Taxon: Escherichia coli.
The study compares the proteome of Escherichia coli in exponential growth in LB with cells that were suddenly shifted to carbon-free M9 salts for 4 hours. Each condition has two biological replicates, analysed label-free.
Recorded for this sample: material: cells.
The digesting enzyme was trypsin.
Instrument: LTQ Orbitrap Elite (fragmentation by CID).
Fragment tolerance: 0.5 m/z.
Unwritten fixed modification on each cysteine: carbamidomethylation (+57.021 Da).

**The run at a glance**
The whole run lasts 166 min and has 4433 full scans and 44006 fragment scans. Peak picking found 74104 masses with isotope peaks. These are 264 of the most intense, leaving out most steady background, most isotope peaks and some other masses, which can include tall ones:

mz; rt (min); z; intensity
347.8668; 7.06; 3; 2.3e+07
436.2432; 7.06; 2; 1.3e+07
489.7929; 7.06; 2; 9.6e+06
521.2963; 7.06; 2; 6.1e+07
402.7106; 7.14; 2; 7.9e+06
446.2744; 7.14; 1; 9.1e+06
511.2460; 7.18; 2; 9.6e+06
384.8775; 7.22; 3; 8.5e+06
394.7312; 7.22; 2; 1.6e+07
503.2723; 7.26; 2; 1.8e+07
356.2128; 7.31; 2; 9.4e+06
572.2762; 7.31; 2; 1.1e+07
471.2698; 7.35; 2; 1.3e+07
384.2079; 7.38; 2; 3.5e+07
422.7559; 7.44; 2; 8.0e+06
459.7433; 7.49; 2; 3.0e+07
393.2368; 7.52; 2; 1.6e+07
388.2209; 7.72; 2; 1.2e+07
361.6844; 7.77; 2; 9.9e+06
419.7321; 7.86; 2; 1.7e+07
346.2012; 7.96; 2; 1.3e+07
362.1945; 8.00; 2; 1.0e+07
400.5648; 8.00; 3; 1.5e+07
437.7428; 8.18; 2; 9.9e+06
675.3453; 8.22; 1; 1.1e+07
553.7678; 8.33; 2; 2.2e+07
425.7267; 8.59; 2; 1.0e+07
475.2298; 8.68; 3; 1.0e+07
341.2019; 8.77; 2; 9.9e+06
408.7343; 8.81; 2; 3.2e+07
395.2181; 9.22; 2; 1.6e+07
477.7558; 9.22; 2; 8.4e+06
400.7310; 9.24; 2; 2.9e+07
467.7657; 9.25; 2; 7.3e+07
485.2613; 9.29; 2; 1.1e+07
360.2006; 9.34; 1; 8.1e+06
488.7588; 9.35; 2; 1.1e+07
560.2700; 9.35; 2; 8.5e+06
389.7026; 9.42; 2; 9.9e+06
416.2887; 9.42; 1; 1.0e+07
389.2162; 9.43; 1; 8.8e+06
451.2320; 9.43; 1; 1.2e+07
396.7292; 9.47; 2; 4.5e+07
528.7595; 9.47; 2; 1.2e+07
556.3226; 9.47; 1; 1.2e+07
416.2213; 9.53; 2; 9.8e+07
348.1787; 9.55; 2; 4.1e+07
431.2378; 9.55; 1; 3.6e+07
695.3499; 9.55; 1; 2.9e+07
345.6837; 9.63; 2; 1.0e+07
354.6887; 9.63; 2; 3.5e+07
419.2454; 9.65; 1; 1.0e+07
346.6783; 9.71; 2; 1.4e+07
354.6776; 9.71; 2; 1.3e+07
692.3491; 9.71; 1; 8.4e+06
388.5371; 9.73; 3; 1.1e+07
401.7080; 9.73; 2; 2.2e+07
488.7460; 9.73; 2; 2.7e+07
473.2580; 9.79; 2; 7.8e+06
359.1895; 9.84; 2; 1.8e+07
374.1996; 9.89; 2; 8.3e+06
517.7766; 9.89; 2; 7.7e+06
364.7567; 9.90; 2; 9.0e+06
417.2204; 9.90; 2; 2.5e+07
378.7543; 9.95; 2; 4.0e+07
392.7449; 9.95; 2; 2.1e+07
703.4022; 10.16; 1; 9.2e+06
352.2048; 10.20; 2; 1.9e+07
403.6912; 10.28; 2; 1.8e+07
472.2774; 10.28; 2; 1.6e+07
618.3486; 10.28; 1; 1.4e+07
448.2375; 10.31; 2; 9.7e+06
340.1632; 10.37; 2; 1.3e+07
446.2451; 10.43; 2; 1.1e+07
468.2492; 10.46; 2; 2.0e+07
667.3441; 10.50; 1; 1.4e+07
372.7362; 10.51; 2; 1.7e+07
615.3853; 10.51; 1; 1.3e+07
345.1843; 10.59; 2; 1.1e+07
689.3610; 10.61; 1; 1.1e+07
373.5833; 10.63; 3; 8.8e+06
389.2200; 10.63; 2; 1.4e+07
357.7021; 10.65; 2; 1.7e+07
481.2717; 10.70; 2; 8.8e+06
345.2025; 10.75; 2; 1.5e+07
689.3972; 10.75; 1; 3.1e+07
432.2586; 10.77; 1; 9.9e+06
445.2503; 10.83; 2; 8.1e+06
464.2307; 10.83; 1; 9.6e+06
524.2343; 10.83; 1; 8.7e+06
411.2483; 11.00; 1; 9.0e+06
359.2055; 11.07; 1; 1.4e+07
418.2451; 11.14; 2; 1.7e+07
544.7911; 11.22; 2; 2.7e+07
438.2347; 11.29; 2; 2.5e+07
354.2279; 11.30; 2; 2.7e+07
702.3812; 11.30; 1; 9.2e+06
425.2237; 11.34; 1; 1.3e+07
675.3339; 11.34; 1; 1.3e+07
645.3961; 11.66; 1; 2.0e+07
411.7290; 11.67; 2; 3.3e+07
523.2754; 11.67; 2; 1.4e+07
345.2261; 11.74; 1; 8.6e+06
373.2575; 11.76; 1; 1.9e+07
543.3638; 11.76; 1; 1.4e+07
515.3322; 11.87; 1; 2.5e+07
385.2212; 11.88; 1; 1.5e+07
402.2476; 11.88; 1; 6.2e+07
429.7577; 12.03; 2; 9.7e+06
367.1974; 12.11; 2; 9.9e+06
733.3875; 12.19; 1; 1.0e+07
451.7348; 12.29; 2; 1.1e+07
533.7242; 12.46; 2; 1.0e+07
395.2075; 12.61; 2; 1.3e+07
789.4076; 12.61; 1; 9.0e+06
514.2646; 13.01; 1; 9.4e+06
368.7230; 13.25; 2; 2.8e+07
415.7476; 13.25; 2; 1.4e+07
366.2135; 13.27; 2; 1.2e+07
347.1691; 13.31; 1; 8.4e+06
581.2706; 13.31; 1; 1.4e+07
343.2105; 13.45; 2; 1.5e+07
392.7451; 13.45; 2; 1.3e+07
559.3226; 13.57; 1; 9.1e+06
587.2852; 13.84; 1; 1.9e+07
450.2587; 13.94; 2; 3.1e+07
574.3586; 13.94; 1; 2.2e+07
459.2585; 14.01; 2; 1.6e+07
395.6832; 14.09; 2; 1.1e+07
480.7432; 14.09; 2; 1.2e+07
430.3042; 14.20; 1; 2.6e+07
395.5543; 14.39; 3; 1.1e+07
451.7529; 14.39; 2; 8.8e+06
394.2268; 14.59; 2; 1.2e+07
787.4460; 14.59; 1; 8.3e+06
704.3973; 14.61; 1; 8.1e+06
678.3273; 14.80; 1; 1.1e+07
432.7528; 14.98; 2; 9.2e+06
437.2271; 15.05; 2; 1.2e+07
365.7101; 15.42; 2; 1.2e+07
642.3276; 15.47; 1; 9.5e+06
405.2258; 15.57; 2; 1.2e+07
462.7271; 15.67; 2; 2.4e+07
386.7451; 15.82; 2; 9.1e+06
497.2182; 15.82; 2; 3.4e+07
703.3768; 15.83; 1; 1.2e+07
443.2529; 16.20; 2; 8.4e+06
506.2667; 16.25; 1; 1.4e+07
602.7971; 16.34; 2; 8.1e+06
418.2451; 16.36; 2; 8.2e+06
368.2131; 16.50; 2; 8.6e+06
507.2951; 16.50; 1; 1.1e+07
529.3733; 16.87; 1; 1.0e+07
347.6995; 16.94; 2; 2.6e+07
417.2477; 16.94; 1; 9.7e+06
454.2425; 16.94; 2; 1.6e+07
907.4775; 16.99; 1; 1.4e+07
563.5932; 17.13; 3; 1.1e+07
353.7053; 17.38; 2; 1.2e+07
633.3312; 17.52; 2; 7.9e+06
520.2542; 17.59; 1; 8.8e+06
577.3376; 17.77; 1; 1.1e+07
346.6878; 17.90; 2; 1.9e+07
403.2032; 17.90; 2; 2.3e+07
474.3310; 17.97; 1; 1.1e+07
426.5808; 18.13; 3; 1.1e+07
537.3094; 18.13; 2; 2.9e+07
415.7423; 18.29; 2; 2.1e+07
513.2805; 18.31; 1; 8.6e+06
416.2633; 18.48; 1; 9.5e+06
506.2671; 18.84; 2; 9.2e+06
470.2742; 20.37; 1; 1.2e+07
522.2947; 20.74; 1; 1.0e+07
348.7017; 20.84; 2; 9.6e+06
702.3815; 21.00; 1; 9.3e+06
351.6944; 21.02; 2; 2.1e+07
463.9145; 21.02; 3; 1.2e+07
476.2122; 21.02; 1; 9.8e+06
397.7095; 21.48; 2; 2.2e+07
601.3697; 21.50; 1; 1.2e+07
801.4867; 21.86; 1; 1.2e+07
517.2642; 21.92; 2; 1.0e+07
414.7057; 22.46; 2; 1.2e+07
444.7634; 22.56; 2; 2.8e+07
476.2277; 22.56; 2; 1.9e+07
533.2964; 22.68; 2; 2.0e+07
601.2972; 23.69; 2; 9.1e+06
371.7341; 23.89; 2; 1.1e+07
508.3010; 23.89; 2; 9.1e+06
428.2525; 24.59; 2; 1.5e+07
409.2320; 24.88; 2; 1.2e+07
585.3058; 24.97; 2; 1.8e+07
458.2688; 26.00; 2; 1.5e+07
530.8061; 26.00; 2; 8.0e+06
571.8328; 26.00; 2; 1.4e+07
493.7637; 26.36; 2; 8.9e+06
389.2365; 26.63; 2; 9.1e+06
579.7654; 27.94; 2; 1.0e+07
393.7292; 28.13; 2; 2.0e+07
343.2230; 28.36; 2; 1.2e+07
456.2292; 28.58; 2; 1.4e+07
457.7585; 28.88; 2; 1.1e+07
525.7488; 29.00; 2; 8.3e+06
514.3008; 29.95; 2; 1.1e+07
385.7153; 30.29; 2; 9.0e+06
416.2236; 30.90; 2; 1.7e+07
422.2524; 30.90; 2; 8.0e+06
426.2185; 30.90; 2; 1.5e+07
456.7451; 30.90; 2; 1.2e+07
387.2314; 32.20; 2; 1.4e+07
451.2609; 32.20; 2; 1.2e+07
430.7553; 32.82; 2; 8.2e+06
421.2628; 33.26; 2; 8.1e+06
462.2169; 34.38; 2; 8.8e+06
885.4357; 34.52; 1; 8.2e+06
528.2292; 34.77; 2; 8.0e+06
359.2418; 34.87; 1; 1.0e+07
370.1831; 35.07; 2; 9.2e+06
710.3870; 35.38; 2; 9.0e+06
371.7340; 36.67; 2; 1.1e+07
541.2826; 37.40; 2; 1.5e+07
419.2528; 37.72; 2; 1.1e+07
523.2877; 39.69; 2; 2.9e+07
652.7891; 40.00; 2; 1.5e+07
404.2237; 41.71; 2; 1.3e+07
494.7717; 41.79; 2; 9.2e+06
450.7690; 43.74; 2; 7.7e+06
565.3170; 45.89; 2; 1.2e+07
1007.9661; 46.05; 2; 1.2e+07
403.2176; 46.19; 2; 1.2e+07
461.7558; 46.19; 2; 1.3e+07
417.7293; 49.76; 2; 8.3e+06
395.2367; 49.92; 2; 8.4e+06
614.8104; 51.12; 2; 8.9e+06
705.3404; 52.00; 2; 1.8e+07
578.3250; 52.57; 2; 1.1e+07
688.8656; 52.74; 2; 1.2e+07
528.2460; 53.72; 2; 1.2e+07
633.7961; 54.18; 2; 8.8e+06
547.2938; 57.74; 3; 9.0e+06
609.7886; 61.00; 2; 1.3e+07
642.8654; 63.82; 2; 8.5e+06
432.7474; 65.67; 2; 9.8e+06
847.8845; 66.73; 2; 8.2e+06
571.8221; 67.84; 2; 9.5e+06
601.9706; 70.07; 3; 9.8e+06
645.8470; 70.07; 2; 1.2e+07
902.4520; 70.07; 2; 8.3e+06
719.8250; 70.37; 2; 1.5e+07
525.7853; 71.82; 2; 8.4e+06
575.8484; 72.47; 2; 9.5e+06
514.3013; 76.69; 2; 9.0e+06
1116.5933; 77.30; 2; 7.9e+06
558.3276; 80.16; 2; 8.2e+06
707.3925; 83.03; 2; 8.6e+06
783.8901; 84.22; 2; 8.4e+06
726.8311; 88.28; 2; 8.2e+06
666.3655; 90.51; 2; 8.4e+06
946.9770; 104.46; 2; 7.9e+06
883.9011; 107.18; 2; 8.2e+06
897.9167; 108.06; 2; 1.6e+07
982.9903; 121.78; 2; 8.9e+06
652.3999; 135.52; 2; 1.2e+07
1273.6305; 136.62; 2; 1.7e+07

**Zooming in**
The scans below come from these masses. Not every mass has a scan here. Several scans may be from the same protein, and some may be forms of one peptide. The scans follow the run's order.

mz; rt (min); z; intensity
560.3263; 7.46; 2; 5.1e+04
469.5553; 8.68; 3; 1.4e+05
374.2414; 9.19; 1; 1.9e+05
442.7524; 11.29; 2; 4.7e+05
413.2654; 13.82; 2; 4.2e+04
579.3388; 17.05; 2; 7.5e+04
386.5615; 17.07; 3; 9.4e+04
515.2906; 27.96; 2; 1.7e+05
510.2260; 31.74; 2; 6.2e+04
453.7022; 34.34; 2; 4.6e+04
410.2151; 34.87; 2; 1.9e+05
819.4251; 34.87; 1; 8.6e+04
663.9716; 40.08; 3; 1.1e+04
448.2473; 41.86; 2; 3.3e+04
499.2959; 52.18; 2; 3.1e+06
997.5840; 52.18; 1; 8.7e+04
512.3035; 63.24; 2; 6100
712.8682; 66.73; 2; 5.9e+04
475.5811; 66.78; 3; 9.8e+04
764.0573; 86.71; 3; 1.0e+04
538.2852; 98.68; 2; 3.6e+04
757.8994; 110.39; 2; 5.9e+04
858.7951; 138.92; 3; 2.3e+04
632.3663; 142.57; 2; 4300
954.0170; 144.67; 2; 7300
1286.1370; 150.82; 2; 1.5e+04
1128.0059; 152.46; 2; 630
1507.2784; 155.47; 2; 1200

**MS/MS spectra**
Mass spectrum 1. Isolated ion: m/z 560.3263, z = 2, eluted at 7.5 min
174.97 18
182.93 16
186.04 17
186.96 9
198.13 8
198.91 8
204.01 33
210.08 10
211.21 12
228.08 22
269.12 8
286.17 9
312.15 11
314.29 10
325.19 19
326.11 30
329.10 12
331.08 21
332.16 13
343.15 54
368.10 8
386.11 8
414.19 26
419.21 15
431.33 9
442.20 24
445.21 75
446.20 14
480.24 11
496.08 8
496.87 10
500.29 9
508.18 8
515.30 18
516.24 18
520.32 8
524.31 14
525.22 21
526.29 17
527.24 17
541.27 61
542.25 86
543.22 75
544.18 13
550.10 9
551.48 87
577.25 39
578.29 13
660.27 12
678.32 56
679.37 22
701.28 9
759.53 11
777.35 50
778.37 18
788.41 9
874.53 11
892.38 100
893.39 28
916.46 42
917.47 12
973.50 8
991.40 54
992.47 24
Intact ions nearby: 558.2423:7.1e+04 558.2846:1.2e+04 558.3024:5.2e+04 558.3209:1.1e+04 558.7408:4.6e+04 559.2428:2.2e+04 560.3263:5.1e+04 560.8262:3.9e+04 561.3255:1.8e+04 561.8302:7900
Plausible peptides: {"KVDVTGTSKGK": "confident"}
Protein: Large ribosomal subunit protein uL3 (rplC, P60440)
Assignments:
- 186.04: y(2)-H2O
- 204.01: y(2)
- 210.08: b(2)-H2O
- 228.08: b(2)
- 325.19: b(3)-H2O
- 326.11: b(3)-NH3
- 332.16: y(3)
- 343.15: b(3)
- 414.19: a(4)
- 419.21: y(4)
- 442.20: b(4)
- 520.32: y(5)
- 525.22: b(5)-H2O
- 551.48: parent-H2O++
- 577.25: y(6)
- 578.29: y(6) isotope
- 660.27: y(7)-H2O
- 678.32: y(7)
- 679.37: y(7) isotope
- 701.28: b(7)
- 777.35: y(8)
- 778.37: y(8) isotope
- 788.41: b(8)
- 892.38: y(9)
- 893.39: y(9) isotope
- 916.46: b(9)
- 917.47: b(9) isotope
- 973.50: b(10)
- 991.40: y(10)
- 992.47: y(10) isotope

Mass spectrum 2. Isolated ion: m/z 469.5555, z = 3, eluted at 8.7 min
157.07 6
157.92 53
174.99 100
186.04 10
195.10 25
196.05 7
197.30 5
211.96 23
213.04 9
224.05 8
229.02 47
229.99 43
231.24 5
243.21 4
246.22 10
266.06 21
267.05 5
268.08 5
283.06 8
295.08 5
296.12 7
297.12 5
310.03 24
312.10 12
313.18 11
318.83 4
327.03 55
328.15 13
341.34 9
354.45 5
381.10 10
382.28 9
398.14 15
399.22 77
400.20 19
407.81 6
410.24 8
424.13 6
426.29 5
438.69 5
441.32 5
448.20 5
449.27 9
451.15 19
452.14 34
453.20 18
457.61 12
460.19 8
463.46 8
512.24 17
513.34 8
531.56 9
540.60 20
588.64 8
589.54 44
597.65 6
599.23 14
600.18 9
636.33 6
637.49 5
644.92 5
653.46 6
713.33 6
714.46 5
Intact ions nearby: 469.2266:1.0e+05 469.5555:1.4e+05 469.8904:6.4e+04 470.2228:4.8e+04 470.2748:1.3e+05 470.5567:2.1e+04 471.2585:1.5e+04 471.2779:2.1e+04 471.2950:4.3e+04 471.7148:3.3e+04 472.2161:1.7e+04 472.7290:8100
Plausible peptides: {"TQDATHGN(-nh3)SLSHR": "doubtful", "TQ(-nh3)DATHGNSLSHR": "doubtful"}
Same sequence; the site is what is uncertain.
Protein: Large ribosomal subunit protein uL3 (rplC, P60440), if the peptide is right
Assignments, taking the likeliest candidate:
- 174.99: y(1)
- 211.96: b(2)-H2O
- 295.08: y(2)-NH3
- 312.10: y(2)
- 327.03: b(3)-H2O
- 381.10: y(3)-H2O
- 398.14: b(4)-H2O
- 399.22: y(3)
- 400.20: y(3) isotope
- 448.20: b(9)++
- 463.46: parent-H2O+++
- 512.24: y(4)
- 513.34: y(4) isotope
- 531.56: y(10)++
- 589.54: y(11)++
- 599.23: y(5)
- 653.46: y(12)++

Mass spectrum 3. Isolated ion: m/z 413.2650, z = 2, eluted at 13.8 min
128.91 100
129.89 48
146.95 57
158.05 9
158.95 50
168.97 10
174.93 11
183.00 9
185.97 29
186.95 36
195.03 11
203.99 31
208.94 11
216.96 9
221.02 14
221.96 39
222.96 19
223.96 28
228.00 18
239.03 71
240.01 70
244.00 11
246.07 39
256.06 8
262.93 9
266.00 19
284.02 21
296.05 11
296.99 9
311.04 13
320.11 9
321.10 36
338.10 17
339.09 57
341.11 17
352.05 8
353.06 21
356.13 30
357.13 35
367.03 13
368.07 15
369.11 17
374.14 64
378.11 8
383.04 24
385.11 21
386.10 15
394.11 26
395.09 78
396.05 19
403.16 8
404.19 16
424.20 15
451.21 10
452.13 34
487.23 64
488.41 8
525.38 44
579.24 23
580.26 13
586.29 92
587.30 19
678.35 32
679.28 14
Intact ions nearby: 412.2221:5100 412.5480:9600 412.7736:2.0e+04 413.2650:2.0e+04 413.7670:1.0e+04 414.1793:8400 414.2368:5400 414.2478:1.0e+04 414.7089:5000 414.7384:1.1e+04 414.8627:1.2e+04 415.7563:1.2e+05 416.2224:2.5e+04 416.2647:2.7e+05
Plausible peptides: {"(pyro)-QKVIQVK": "confident"}
Protein: Translation initiation factor IF-3 (infC, P0A709)
Assignments:
- 146.95: y(1)
- 246.07: y(2)
- 311.04: a(3)
- 321.10: b(3)-H2O
- 339.09: b(3)
- 356.13: y(3)-H2O
- 374.14: y(3)
- 404.19: parent-H2O++
- 452.13: b(4)
- 487.23: y(4)
- 488.41: y(4) isotope
- 586.29: y(5)
- 587.30: y(5) isotope

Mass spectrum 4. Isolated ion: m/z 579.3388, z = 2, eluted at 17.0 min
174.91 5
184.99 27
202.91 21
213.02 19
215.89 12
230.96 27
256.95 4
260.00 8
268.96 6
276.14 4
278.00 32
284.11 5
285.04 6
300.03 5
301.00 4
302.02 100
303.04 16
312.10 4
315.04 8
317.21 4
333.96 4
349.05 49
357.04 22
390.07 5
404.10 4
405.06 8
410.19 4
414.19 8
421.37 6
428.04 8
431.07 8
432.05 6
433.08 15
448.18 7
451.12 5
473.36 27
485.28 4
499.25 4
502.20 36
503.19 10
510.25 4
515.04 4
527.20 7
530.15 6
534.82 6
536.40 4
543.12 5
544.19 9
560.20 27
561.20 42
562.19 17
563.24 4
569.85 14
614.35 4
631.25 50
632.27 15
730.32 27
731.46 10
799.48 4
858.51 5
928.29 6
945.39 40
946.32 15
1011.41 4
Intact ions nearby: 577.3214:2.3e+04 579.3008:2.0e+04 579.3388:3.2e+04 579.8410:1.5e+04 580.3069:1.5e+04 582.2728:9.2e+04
Plausible peptides: {"VISQVEAQRK": "confident"}
Protein: Metalloprotease PmbA (pmbA, P0AFK1)
Assignments:
- 184.99: a(2)
- 213.02: b(2)
- 285.04: y(2)-H2O
- 300.03: b(3)
- 410.19: b(4)-H2O
- 414.19: y(3)-NH3
- 428.04: b(4)
- 431.07: y(3)
- 473.36: y(8)++
- 485.28: y(4)-NH3
- 499.25: a(5)
- 502.20: y(4)
- 503.19: y(4) isotope
- 510.25: b(5)-NH3
- 527.20: b(5)
- 631.25: y(5)
- 632.27: y(5) isotope
- 730.32: y(6)
- 731.46: y(6) isotope
- 858.51: y(7)
- 928.29: y(8)-NH3
- 945.39: y(8)
- 946.32: y(8) isotope
- 1011.41: b(9)

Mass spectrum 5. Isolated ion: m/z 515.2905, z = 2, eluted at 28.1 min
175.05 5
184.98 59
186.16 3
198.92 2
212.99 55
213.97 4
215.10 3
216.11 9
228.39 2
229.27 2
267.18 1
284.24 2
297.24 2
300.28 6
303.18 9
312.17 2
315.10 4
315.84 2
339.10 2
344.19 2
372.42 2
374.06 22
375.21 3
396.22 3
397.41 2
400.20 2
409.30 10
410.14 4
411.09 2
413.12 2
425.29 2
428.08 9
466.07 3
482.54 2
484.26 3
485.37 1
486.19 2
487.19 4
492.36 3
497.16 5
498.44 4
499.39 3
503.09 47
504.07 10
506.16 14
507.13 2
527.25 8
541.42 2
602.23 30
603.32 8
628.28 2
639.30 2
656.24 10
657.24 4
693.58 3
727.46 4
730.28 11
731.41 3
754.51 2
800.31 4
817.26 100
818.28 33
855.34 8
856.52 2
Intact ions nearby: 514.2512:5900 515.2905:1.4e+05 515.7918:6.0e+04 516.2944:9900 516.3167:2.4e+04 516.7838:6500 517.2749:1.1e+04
Compared with scan 4, this peptide measures about 128.10 Da lighter. Shared peaks include scan 4's b(2), b(3), b(4) and b(5). Shifted by that mass: scan 4's y(3) to 303.18 (y(2) here), y(4) to 374.06 (y(3) here), y(5) to 503.09 (y(4) here), y(6) to 602.23 (y(5) here), y(7) to 730.28 (y(6) here).
Plausible peptides: {"VISQVEAQR": "confident"}
Protein: Metalloprotease PmbA (pmbA, P0AFK1)
Assignments:
- 175.05: y(1)
- 184.98: a(2)
- 212.99: b(2)
- 300.28: b(3)
- 303.18: y(2)
- 374.06: y(3)
- 375.21: y(3) isotope
- 409.30: y(7)++
- 428.08: b(4)
- 503.09: y(4)
- 504.07: y(4) isotope
- 506.16: parent-H2O++
- 527.25: b(5)
- 602.23: y(5)
- 603.32: y(5) isotope
- 656.24: b(6)
- 657.24: b(6) isotope
- 727.46: b(7)
- 730.28: y(6)
- 731.41: y(6) isotope
- 800.31: y(7)-NH3
- 817.26: y(7)
- 818.28: y(7) isotope
- 855.34: b(8)
- 856.52: b(8) isotope

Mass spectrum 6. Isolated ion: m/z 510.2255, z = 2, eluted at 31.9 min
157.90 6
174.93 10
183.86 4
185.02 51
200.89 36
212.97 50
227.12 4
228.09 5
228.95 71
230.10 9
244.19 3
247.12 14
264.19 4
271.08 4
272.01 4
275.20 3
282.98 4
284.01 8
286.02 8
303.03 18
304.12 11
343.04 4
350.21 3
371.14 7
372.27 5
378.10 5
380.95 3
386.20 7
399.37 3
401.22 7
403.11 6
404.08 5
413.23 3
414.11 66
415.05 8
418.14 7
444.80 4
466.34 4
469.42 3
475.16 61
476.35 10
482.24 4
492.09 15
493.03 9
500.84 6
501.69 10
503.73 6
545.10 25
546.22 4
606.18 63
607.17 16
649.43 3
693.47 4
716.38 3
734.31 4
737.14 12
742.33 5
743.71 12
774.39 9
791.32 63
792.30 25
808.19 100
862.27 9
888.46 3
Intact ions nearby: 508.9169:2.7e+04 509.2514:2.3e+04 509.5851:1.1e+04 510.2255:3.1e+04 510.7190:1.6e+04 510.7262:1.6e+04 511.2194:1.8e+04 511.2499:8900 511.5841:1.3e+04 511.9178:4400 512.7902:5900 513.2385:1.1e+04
Plausible peptides: {"(+26)-MAGQMGNER": "fairly confident"}
Protein: Large ribosomal subunit protein uL3 (rplC, P60440)
Assignments:
- 157.90: b(1)
- 174.93: y(1)
- 200.89: a(2)
- 228.95: b(2)
- 286.02: b(3)
- 304.12: y(2)
- 414.11: b(4)
- 415.05: b(4) isotope
- 418.14: y(3)
- 475.16: y(4)
- 476.35: y(4) isotope
- 545.10: b(5)
- 546.22: b(5) isotope
- 606.18: y(5)
- 607.17: y(5) isotope
- 734.31: y(6)
- 791.32: y(7)
- 792.30: y(7) isotope
- 862.27: y(8)

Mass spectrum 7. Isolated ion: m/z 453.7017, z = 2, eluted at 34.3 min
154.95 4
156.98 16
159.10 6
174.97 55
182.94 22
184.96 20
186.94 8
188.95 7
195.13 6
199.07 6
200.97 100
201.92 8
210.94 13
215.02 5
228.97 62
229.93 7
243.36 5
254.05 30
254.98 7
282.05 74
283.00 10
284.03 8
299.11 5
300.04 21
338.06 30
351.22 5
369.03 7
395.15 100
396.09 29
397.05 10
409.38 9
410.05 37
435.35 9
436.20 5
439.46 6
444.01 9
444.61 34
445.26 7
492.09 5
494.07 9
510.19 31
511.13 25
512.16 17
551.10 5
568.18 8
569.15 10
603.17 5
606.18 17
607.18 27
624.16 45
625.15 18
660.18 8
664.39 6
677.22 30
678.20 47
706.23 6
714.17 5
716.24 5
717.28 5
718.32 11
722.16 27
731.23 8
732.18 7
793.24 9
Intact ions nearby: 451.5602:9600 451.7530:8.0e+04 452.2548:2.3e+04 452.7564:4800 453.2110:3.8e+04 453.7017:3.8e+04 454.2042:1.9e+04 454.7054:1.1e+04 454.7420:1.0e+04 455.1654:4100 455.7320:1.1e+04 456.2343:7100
Plausible peptides: {"DLAN(-nh3)DGYR": "leaning"}
Protein: Large ribosomal subunit protein uL3 (rplC, P60440), if the peptide is right
Assignments:
- 156.98: y(1)-H2O
- 174.97: y(1)
- 200.97: a(2)
- 210.94: b(2)-H2O
- 228.97: b(2)
- 282.05: b(3)-H2O
- 300.04: b(3)
- 338.06: y(2)
- 395.15: y(3)
- 396.09: y(3) isotope
- 444.61: parent-H2O++
- 492.09: y(4)-H2O
- 494.07: b(5)-H2O
- 510.19: y(4)
- 551.10: b(6)-H2O
- 569.15: b(6)
- 607.18: y(5)
- 660.18: y(6)-H2O
- 678.20: y(6)
- 714.17: b(7)-H2O
- 732.18: b(7)

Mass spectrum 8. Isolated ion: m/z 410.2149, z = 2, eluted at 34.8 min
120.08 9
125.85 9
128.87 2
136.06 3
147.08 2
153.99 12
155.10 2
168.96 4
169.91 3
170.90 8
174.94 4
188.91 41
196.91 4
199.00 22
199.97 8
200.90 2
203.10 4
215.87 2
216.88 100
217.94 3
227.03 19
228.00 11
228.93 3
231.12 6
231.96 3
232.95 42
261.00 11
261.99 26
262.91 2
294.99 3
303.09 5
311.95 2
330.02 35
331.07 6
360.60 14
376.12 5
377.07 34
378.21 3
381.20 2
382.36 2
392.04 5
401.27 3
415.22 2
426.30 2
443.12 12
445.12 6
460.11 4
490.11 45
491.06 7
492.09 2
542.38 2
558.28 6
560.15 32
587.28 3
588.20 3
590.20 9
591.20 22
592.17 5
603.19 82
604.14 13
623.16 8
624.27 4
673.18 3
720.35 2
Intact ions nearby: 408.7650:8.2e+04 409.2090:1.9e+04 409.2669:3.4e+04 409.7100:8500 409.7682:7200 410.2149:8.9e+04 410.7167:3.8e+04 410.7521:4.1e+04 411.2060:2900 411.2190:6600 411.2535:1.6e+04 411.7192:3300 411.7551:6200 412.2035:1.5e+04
Plausible peptides: {"SELLDSR": "confident"}
Protein: Glutamate decarboxylase beta (gadB, P69911) (or a close relative)
Assignments:
- 174.94: y(1)
- 188.91: a(2)
- 199.00: b(2)-H2O
- 216.88: b(2)
- 261.99: y(2)
- 311.95: b(3)-H2O
- 330.02: b(3)
- 377.07: y(3)
- 378.21: y(3) isotope
- 443.12: b(4)
- 490.11: y(4)
- 491.06: y(4) isotope
- 558.28: b(5)
- 603.19: y(5)
- 604.14: y(5) isotope

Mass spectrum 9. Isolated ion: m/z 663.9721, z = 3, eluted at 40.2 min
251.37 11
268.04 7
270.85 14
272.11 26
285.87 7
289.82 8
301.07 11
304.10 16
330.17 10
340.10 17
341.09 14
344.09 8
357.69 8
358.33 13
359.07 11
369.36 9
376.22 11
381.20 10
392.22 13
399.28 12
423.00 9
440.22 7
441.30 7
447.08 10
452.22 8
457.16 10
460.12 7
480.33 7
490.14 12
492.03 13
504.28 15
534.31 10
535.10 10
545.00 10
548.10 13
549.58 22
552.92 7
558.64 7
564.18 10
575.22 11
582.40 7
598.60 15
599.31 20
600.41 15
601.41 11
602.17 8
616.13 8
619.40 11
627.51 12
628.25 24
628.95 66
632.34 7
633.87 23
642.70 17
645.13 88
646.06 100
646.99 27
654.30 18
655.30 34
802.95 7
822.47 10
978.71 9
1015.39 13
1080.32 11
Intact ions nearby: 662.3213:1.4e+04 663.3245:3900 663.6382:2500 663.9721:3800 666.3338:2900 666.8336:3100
Plausible peptides: no confident match

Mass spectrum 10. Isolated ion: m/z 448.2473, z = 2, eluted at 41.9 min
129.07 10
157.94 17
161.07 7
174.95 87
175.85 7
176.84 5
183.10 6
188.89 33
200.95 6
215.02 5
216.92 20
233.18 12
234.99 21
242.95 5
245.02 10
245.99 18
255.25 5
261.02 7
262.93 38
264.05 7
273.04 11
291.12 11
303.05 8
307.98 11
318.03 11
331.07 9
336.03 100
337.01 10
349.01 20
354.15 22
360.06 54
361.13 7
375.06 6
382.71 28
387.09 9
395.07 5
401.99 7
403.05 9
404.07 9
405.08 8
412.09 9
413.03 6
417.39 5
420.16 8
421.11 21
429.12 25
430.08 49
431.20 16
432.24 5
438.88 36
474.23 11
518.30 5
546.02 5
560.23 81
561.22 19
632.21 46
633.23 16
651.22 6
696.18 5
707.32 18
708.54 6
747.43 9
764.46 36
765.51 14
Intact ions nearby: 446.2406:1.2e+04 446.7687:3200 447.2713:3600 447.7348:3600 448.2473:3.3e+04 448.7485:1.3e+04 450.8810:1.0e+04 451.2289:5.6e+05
Plausible peptides: {"MGFLSGKR": "confident"}
Protein: Enoyl-[acyl-carrier-protein] reductase [NADH] FabI (fabI, P0AEK5)
Assignments:
- 157.94: y(1)-NH3
- 161.07: a(2)
- 174.95: y(1)
- 188.89: b(2)
- 303.05: y(2)
- 307.98: a(3)
- 318.03: b(3)-H2O
- 336.03: b(3)
- 354.15: y(6)++
- 360.06: y(3)
- 361.13: y(3) isotope
- 382.71: y(7)++
- 429.12: y(4)-H2O
- 438.88: parent-H2O++
- 560.23: y(5)
- 561.22: y(5) isotope
- 707.32: y(6)
- 764.46: y(7)
- 765.51: y(7) isotope

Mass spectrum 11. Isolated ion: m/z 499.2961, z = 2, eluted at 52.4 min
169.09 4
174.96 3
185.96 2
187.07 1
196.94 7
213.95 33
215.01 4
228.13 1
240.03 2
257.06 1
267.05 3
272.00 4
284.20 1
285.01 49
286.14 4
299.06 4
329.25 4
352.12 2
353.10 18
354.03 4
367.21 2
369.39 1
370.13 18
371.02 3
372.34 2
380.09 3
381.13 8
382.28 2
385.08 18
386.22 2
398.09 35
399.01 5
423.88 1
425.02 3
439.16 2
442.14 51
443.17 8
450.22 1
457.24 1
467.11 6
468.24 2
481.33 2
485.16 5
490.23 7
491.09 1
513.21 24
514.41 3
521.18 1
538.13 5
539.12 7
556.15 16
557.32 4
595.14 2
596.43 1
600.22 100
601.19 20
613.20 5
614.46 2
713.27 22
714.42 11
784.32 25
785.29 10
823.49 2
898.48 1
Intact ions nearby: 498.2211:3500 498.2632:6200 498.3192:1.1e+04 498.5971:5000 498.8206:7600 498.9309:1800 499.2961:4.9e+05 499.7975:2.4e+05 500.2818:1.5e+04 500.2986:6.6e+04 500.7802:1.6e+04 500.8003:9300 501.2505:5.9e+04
Plausible peptides: {"VNAISAGPIR": "confident"}
Protein: Enoyl-[acyl-carrier-protein] reductase [NADH] FabI (fabI, P0AEK5)
Assignments:
- 174.96: y(1)
- 185.96: a(2)
- 196.94: b(2)-NH3
- 213.95: b(2)
- 267.05: b(3)-H2O
- 285.01: b(3)
- 370.13: a(4)
- 380.09: b(4)-H2O
- 381.13: b(4)-NH3
- 382.28: b(4)-NH3 isotope
- 385.08: y(3)
- 386.22: y(3) isotope
- 398.09: b(4)
- 399.01: b(4) isotope
- 442.14: y(4)
- 443.17: y(4) isotope
- 467.11: b(5)-H2O
- 485.16: b(5)
- 490.23: parent-H2O++
- 513.21: y(5)
- 538.13: b(6)-H2O
- 539.12: b(6)-NH3
- 556.15: b(6)
- 557.32: b(6) isotope
- 595.14: b(7)-H2O
- 600.22: y(6)
- 601.19: y(6) isotope
- 613.20: b(7)
- 713.27: y(7)
- 714.42: y(7) isotope
- 784.32: y(8)
- 785.29: y(8) isotope

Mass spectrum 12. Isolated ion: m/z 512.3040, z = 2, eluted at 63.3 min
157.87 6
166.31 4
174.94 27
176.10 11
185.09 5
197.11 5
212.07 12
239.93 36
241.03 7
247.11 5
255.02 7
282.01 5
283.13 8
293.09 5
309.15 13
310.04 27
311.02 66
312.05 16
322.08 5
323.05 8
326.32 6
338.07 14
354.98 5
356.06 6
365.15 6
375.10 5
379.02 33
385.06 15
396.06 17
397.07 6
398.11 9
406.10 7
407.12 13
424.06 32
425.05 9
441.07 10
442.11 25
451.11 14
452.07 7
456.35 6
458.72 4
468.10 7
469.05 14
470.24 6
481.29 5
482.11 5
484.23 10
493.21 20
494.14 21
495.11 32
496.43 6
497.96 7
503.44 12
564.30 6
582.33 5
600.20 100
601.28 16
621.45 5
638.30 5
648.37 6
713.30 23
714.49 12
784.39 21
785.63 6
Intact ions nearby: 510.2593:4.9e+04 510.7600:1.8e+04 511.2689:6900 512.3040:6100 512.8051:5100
Against scan 11, this peptide measures about 26.02 Da heavier. Shared peaks include that scan's y(1), y(3), y(4), y(6), y(7) and y(8). Moved by the same mass: scan 11's b(2) to 239.93, b(3) to 311.02, b(4) to 424.06.
Plausible peptides: {"(+26)-VNAISAGPIR": "fairly confident"}
Protein: Enoyl-[acyl-carrier-protein] reductase [NADH] FabI (fabI, P0AEK5)
Assignments:
- 157.87: y(1)-NH3
- 174.94: y(1)
- 212.07: a(2)
- 239.93: b(2)
- 283.13: a(3)
- 293.09: b(3)-H2O
- 311.02: b(3)
- 385.06: y(3)
- 396.06: a(4)
- 406.10: b(4)-H2O
- 407.12: b(4)-NH3
- 424.06: b(4)
- 425.05: b(4) isotope
- 442.11: y(4)
- 493.21: b(5)-H2O
- 494.14: b(5)-NH3
- 503.44: parent-H2O++
- 600.20: y(6)
- 601.28: y(6) isotope
- 713.30: y(7)
- 714.49: y(7) isotope
- 784.39: y(8)

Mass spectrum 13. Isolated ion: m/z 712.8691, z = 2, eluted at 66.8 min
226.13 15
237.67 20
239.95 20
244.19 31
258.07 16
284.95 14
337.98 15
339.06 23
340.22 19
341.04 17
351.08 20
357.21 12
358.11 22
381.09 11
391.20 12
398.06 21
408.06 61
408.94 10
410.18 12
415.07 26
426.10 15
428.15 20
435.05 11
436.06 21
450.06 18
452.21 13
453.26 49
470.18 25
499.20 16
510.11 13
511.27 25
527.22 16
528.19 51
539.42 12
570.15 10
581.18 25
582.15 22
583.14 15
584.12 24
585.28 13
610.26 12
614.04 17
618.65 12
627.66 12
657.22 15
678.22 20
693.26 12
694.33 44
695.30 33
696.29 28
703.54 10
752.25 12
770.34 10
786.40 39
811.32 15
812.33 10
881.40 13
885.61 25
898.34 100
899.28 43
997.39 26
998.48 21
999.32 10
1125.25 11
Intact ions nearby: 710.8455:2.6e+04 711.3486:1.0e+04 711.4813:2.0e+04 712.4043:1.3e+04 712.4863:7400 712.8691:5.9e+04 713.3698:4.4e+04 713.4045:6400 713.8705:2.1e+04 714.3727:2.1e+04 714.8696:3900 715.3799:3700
Plausible peptides: {"AVEQVSTEMFRK": "confident"}
Protein: Aconitate hydratase A (acnA, P25516)
Assignments:
- 410.18: b(4)-H2O
- 428.15: b(4)
- 450.06: y(3)
- 499.20: a(5) or y(8)++
- 510.11: b(5)-NH3
- 527.22: b(5)
- 581.18: y(4)
- 614.04: b(6)
- 693.26: y(5)-NH3
- 811.32: y(6)
- 898.34: y(7)
- 899.28: y(7) isotope
- 997.39: y(8)
- 998.48: y(8) isotope

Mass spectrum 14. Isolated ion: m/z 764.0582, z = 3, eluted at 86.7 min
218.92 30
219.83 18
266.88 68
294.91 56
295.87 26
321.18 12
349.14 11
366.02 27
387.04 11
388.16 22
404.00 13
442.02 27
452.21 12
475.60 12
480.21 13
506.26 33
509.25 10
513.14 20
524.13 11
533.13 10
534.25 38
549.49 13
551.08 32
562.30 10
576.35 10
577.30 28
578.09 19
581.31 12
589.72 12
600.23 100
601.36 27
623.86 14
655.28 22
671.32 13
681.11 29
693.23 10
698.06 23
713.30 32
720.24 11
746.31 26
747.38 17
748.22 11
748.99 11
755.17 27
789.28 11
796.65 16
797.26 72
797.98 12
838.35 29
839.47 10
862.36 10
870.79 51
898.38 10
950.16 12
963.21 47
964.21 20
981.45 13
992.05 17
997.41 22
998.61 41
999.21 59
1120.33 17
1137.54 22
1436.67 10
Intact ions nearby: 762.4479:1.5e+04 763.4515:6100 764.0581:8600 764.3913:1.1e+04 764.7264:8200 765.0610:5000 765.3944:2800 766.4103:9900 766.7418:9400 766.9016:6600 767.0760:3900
Against scan 11, the neutral mass is about 1292.58 Da heavier. Recurring here: that scan's y(4), y(5), y(6) and y(7).
Plausible peptides: {"YMANAM(ox)GPEGVRVNAISAGPIR": "confident"}
Protein: Enoyl-[acyl-carrier-protein] reductase [NADH] FabI (fabI, P0AEK5)
Assignments:
- 266.88: a(2)
- 294.91: b(2)
- 366.02: b(3)
- 442.02: y(4)
- 480.21: b(4) or y(14)+++
- 513.14: y(5)
- 533.13: b(5)-H2O
- 551.08: b(5)
- 577.30: y(11)++
- 600.23: y(6)
- 601.36: y(6) isotope
- 655.28: y(13)++
- 681.11: b(6)-NH3
- 698.06: b(6)
- 713.30: y(7)
- 720.24: y(14)++
- 755.17: b(7)
- 789.28: b(15)++
- 797.26: y(16)++
- 870.79: y(17)++
- 898.38: y(9)
- 963.21: y(19)++ or b(9)-H2O
- 997.41: y(10)
- 998.61: y(20)++
- 1120.33: b(11)-NH3

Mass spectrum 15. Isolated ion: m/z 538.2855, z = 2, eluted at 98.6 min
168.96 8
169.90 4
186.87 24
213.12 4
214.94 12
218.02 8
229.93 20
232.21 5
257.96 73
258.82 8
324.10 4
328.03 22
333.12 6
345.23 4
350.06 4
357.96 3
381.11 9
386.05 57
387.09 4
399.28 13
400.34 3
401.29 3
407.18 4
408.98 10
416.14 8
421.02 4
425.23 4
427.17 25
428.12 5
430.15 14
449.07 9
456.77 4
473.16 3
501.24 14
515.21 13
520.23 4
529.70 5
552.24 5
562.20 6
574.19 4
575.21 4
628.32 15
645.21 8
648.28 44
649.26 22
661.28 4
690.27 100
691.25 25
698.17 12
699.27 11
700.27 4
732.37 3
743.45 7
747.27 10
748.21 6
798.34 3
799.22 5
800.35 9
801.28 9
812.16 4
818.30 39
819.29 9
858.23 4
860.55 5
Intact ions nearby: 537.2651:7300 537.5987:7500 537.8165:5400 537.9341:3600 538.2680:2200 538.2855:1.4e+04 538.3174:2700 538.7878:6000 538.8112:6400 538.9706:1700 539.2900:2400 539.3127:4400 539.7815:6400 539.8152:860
Plausible peptides: {"AWQPFLDAK": "fairly confident"}
Protein: Inorganic triphosphatase (ygiF, P30871)
Assignments:
- 218.02: y(2)
- 229.93: a(2)
- 257.96: b(2)
- 333.12: y(3)
- 357.96: a(3)
- 386.05: b(3)
- 387.09: b(3) isotope
- 690.27: y(6)
- 691.25: y(6) isotope
- 743.45: b(6)
- 800.35: y(7)-H2O
- 818.30: y(7)
- 819.29: y(7) isotope
- 858.23: b(7)

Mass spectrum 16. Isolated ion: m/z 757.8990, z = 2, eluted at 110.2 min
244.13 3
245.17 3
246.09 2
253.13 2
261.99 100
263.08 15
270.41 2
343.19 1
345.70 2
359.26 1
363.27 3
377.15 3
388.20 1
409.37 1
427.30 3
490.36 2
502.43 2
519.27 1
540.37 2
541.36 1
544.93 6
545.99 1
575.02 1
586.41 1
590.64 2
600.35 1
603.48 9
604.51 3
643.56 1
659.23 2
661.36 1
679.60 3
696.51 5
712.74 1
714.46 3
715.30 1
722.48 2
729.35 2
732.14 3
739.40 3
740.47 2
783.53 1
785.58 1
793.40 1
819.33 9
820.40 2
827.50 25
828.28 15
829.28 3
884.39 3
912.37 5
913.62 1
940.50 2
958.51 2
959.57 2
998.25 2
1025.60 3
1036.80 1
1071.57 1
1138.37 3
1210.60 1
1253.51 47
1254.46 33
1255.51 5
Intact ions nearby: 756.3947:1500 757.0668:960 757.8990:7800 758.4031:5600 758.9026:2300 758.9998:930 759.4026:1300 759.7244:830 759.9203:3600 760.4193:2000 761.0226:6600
Compared with scan 8, this peptide measures about 695.37 Da heavier. Shared peaks include scan 8's y(2), y(3) and y(5). Moved by the same mass: that scan's b(2) to 912.37 (b(8) here), b(3) to 1025.60 (b(9) here), b(4) to 1138.37 (b(10) here), b(5) to 1253.51 (b(11) here).
Plausible peptides: {"(pyro)-QVTDLRSELLDSR": "confident"}
Protein: Glutamate decarboxylase beta (gadB, P69911)
Assignments:
- 244.13: y(2)-H2O
- 245.17: y(2)-NH3
- 261.99: y(2)
- 377.15: y(3)
- 427.30: b(4)
- 544.93: y(9)++
- 603.48: y(5)
- 604.51: y(5) isotope
- 696.51: b(6)
- 714.46: y(6)-H2O
- 732.14: y(6)
- 819.33: y(7)
- 820.40: y(7) isotope
- 884.39: a(8)
- 912.37: b(8)
- 958.51: y(8)-NH3
- 959.57: y(8)-NH3 isotope
- 1025.60: b(9)
- 1138.37: b(10)
- 1253.51: b(11)
- 1254.46: b(11) isotope

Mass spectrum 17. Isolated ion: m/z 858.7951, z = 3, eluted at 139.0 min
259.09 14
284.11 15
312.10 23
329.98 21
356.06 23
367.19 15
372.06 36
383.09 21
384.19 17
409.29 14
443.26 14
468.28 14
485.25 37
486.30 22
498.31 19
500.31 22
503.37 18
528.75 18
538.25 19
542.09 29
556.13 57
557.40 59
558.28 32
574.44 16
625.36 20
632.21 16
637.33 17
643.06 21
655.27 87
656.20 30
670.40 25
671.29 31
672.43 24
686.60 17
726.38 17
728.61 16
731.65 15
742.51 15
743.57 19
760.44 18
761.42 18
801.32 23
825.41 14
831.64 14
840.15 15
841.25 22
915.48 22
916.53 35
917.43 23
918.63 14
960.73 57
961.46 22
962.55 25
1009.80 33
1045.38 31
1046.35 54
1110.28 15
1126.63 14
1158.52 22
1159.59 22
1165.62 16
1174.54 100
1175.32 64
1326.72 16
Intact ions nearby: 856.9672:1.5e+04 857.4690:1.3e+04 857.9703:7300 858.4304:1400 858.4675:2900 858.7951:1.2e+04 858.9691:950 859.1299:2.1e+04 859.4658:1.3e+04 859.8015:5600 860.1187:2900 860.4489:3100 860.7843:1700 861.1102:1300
Plausible peptides: {"ILEEAVSTALELASGKSDGAEVAVSK": "fairly confident"}
Protein: Metalloprotease PmbA (pmbA, P0AFK1)
Assignments:
- 356.06: b(3)
- 485.25: b(4)
- 503.37: y(5)
- 538.25: b(5)-H2O
- 556.13: b(5)
- 574.44: y(12)++
- 632.21: y(6)
- 637.33: b(6)-H2O
- 655.27: b(6)
- 656.20: b(6) isotope
- 671.29: b(13)++
- 760.44: y(8)
- 825.41: b(8)-H2O
- 960.73: y(20)++
- 962.55: y(10)
- 1009.80: y(21)++
- 1045.38: y(22)++
- 1110.28: y(23)++
- 1174.54: y(24)++

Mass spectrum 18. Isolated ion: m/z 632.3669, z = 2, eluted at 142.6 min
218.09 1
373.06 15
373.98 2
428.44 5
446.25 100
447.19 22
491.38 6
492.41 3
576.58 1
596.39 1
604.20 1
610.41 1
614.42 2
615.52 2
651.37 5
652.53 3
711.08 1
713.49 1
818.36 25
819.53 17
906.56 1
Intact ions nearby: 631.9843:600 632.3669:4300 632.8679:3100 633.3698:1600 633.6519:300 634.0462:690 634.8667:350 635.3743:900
Plausible peptides: no reliable match

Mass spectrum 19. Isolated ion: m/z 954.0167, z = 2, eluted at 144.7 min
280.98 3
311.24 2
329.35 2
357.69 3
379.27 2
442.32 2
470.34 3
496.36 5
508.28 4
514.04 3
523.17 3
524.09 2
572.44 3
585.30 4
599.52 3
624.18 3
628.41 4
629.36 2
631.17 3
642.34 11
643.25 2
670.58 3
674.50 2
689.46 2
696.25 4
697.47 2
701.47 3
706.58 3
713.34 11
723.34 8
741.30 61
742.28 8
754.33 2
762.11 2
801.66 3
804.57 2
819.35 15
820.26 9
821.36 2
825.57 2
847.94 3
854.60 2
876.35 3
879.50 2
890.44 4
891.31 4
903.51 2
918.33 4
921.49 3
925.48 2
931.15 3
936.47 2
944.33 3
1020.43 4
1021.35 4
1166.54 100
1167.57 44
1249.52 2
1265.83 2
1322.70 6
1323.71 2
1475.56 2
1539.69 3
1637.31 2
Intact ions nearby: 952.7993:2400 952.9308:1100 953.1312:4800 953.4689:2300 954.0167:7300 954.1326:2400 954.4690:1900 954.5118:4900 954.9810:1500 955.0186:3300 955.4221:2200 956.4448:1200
Plausible peptides: {"AEAEALGVPPDLIEDVLR": "fairly confident"}
Protein: T-protein (tyrA, P07023)
Assignments:
- 585.30: b(6)
- 631.17: y(5)
- 642.34: b(7)
- 643.25: b(7) isotope
- 713.34: a(8)
- 723.34: b(8)-H2O
- 741.30: b(8)
- 742.28: b(8) isotope
- 1166.54: y(10)
- 1167.57: y(10) isotope
- 1265.83: y(11)
- 1322.70: y(12)
- 1323.71: y(12) isotope

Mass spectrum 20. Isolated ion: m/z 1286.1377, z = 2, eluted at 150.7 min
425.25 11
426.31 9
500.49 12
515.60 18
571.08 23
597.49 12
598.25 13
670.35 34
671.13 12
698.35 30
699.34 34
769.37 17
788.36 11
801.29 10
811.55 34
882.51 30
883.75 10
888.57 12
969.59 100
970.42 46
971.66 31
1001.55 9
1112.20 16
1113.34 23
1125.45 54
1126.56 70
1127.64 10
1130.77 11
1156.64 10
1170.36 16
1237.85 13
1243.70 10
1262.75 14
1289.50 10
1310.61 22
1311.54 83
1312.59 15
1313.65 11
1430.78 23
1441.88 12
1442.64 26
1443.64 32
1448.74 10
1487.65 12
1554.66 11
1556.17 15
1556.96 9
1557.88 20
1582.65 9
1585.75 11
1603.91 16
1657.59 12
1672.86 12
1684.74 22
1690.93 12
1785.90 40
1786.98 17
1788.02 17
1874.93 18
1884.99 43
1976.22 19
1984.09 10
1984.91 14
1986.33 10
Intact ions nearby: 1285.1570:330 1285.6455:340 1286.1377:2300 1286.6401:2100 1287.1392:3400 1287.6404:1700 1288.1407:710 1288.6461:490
Plausible peptides: {"EMGTGLVVTELMGQGVSAITGDYSR": "confident"}
Protein: Metalloprotease PmbA (pmbA, P0AFK1)
Assignments:
- 425.25: y(3)
- 597.49: y(5)
- 670.35: b(7)-H2O
- 698.35: y(6)
- 769.37: b(8)-H2O
- 811.55: y(7)
- 882.51: y(8)
- 888.57: b(9)
- 969.59: y(9)
- 970.42: y(9) isotope
- 1125.45: y(11)
- 1130.77: b(11)
- 1243.70: b(12)-H2O
- 1310.61: y(13)
- 1441.88: y(14)
- 1554.66: y(15)
- 1585.75: b(16)-NH3
- 1672.86: b(17)-NH3

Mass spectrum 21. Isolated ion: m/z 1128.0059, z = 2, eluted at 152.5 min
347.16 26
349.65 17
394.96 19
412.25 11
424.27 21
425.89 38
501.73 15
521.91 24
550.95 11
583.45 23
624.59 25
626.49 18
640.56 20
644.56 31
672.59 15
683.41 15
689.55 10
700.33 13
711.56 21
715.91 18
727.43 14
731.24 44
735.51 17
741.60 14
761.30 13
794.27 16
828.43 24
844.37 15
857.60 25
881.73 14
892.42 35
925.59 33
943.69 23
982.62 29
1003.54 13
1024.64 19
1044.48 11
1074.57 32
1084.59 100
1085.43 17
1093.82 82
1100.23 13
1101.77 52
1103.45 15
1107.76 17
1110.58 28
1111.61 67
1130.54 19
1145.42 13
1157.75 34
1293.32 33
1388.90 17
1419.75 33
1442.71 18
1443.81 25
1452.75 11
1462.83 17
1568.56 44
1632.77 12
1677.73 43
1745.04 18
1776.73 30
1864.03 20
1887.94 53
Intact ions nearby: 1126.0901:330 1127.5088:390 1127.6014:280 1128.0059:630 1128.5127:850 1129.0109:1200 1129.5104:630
Plausible peptides: unknown

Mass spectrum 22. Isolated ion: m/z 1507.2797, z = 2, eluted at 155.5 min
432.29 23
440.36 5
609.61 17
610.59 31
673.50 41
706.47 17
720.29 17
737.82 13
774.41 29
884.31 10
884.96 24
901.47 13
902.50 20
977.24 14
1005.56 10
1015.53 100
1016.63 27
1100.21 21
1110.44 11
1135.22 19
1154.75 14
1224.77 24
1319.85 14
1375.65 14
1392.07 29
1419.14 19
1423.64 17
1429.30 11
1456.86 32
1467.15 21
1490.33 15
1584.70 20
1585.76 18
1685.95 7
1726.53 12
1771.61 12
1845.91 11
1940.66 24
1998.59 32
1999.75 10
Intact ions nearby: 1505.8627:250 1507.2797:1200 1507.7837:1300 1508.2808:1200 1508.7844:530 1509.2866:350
Plausible peptides: {"(pyro)-QSILALGEPGTFMTQDVNIIQTQIEQR": "fairly confident"}
Protein: Cell division protein FtsQ (ftsQ, P06136)
Assignments:
- 432.29: y(3)
- 609.61: b(6)
- 673.50: y(5)
- 774.41: y(6)
- 902.50: y(7)
- 1015.53: y(8)
- 1016.63: y(8) isotope
- 1110.44: y(19)++
- 1224.77: y(10)-H2O
- 1456.86: y(12)
- 1584.70: y(13)
- 1585.76: y(13) isotope
- 1685.95: y(14)

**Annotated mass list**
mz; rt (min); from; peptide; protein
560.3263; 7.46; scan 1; KVDVTGTSKGK; rplC
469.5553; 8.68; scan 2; TQDATHGN(-nh3)SLSHR (only a guess); rplC, if the peptide is right
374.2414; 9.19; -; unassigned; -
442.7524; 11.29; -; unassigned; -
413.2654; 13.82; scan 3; (pyro)-QKVIQVK; infC
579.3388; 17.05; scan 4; VISQVEAQRK; pmbA
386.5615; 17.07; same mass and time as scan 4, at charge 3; VISQVEAQRK; pmbA
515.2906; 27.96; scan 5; VISQVEAQR; pmbA
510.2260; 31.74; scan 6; (+26)-MAGQMGNER; rplC
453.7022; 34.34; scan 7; DLAN(-nh3)DGYR (uncertain); rplC, if the peptide is right
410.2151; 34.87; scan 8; SELLDSR; gadB (or a close relative)
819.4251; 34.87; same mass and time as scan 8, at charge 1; SELLDSR; gadB (or a close relative)
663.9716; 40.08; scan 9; unassigned; -
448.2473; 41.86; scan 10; MGFLSGKR; fabI
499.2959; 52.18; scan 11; VNAISAGPIR; fabI
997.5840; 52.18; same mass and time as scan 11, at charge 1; VNAISAGPIR; fabI
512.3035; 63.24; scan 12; (+26)-VNAISAGPIR; fabI
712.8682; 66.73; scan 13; AVEQVSTEMFRK; acnA
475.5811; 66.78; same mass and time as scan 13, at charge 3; AVEQVSTEMFRK; acnA
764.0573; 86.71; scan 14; YMANAM(ox)GPEGVRVNAISAGPIR; fabI
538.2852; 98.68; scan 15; AWQPFLDAK; ygiF
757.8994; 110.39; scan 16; (pyro)-QVTDLRSELLDSR; gadB
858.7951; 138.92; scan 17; ILEEAVSTALELASGKSDGAEVAVSK; pmbA
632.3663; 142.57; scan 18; unassigned; -
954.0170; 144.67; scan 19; AEAEALGVPPDLIEDVLR; tyrA
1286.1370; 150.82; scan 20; EMGTGLVVTELMGQGVSAITGDYSR; pmbA
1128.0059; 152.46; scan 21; unassigned; -
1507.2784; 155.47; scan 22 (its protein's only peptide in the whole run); (pyro)-QSILALGEPGTFMTQDVNIIQTQIEQR; ftsQ (rests on one peptide)

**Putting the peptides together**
- Scans 1 and 6: 2 peptides of Large ribosomal subunit protein uL3 (rplC, P60440). These scans cover residues 106-116 and 161-169 of its 209 residues. Scans 2 and 7 may belong here too.
- Scans 4, 5, 17 and 20: 4 peptides of Metalloprotease PmbA (pmbA, P0AFK1). These scans cover residues 7-42 and 366-390 of its 450 residues.
- Scans 8 and 16: 2 peptides of Glutamate decarboxylase beta (gadB, P69911). These scans cover residues 5-17 of its 466 residues. 1 of the peptides could also come from a close relative.
- Scans 10, 11, 12 and 14: 3 peptides of Enoyl-[acyl-carrier-protein] reductase [NADH] FabI (fabI, P0AEK5). These scans cover residues 1-8 and 172-193 of its 262 residues.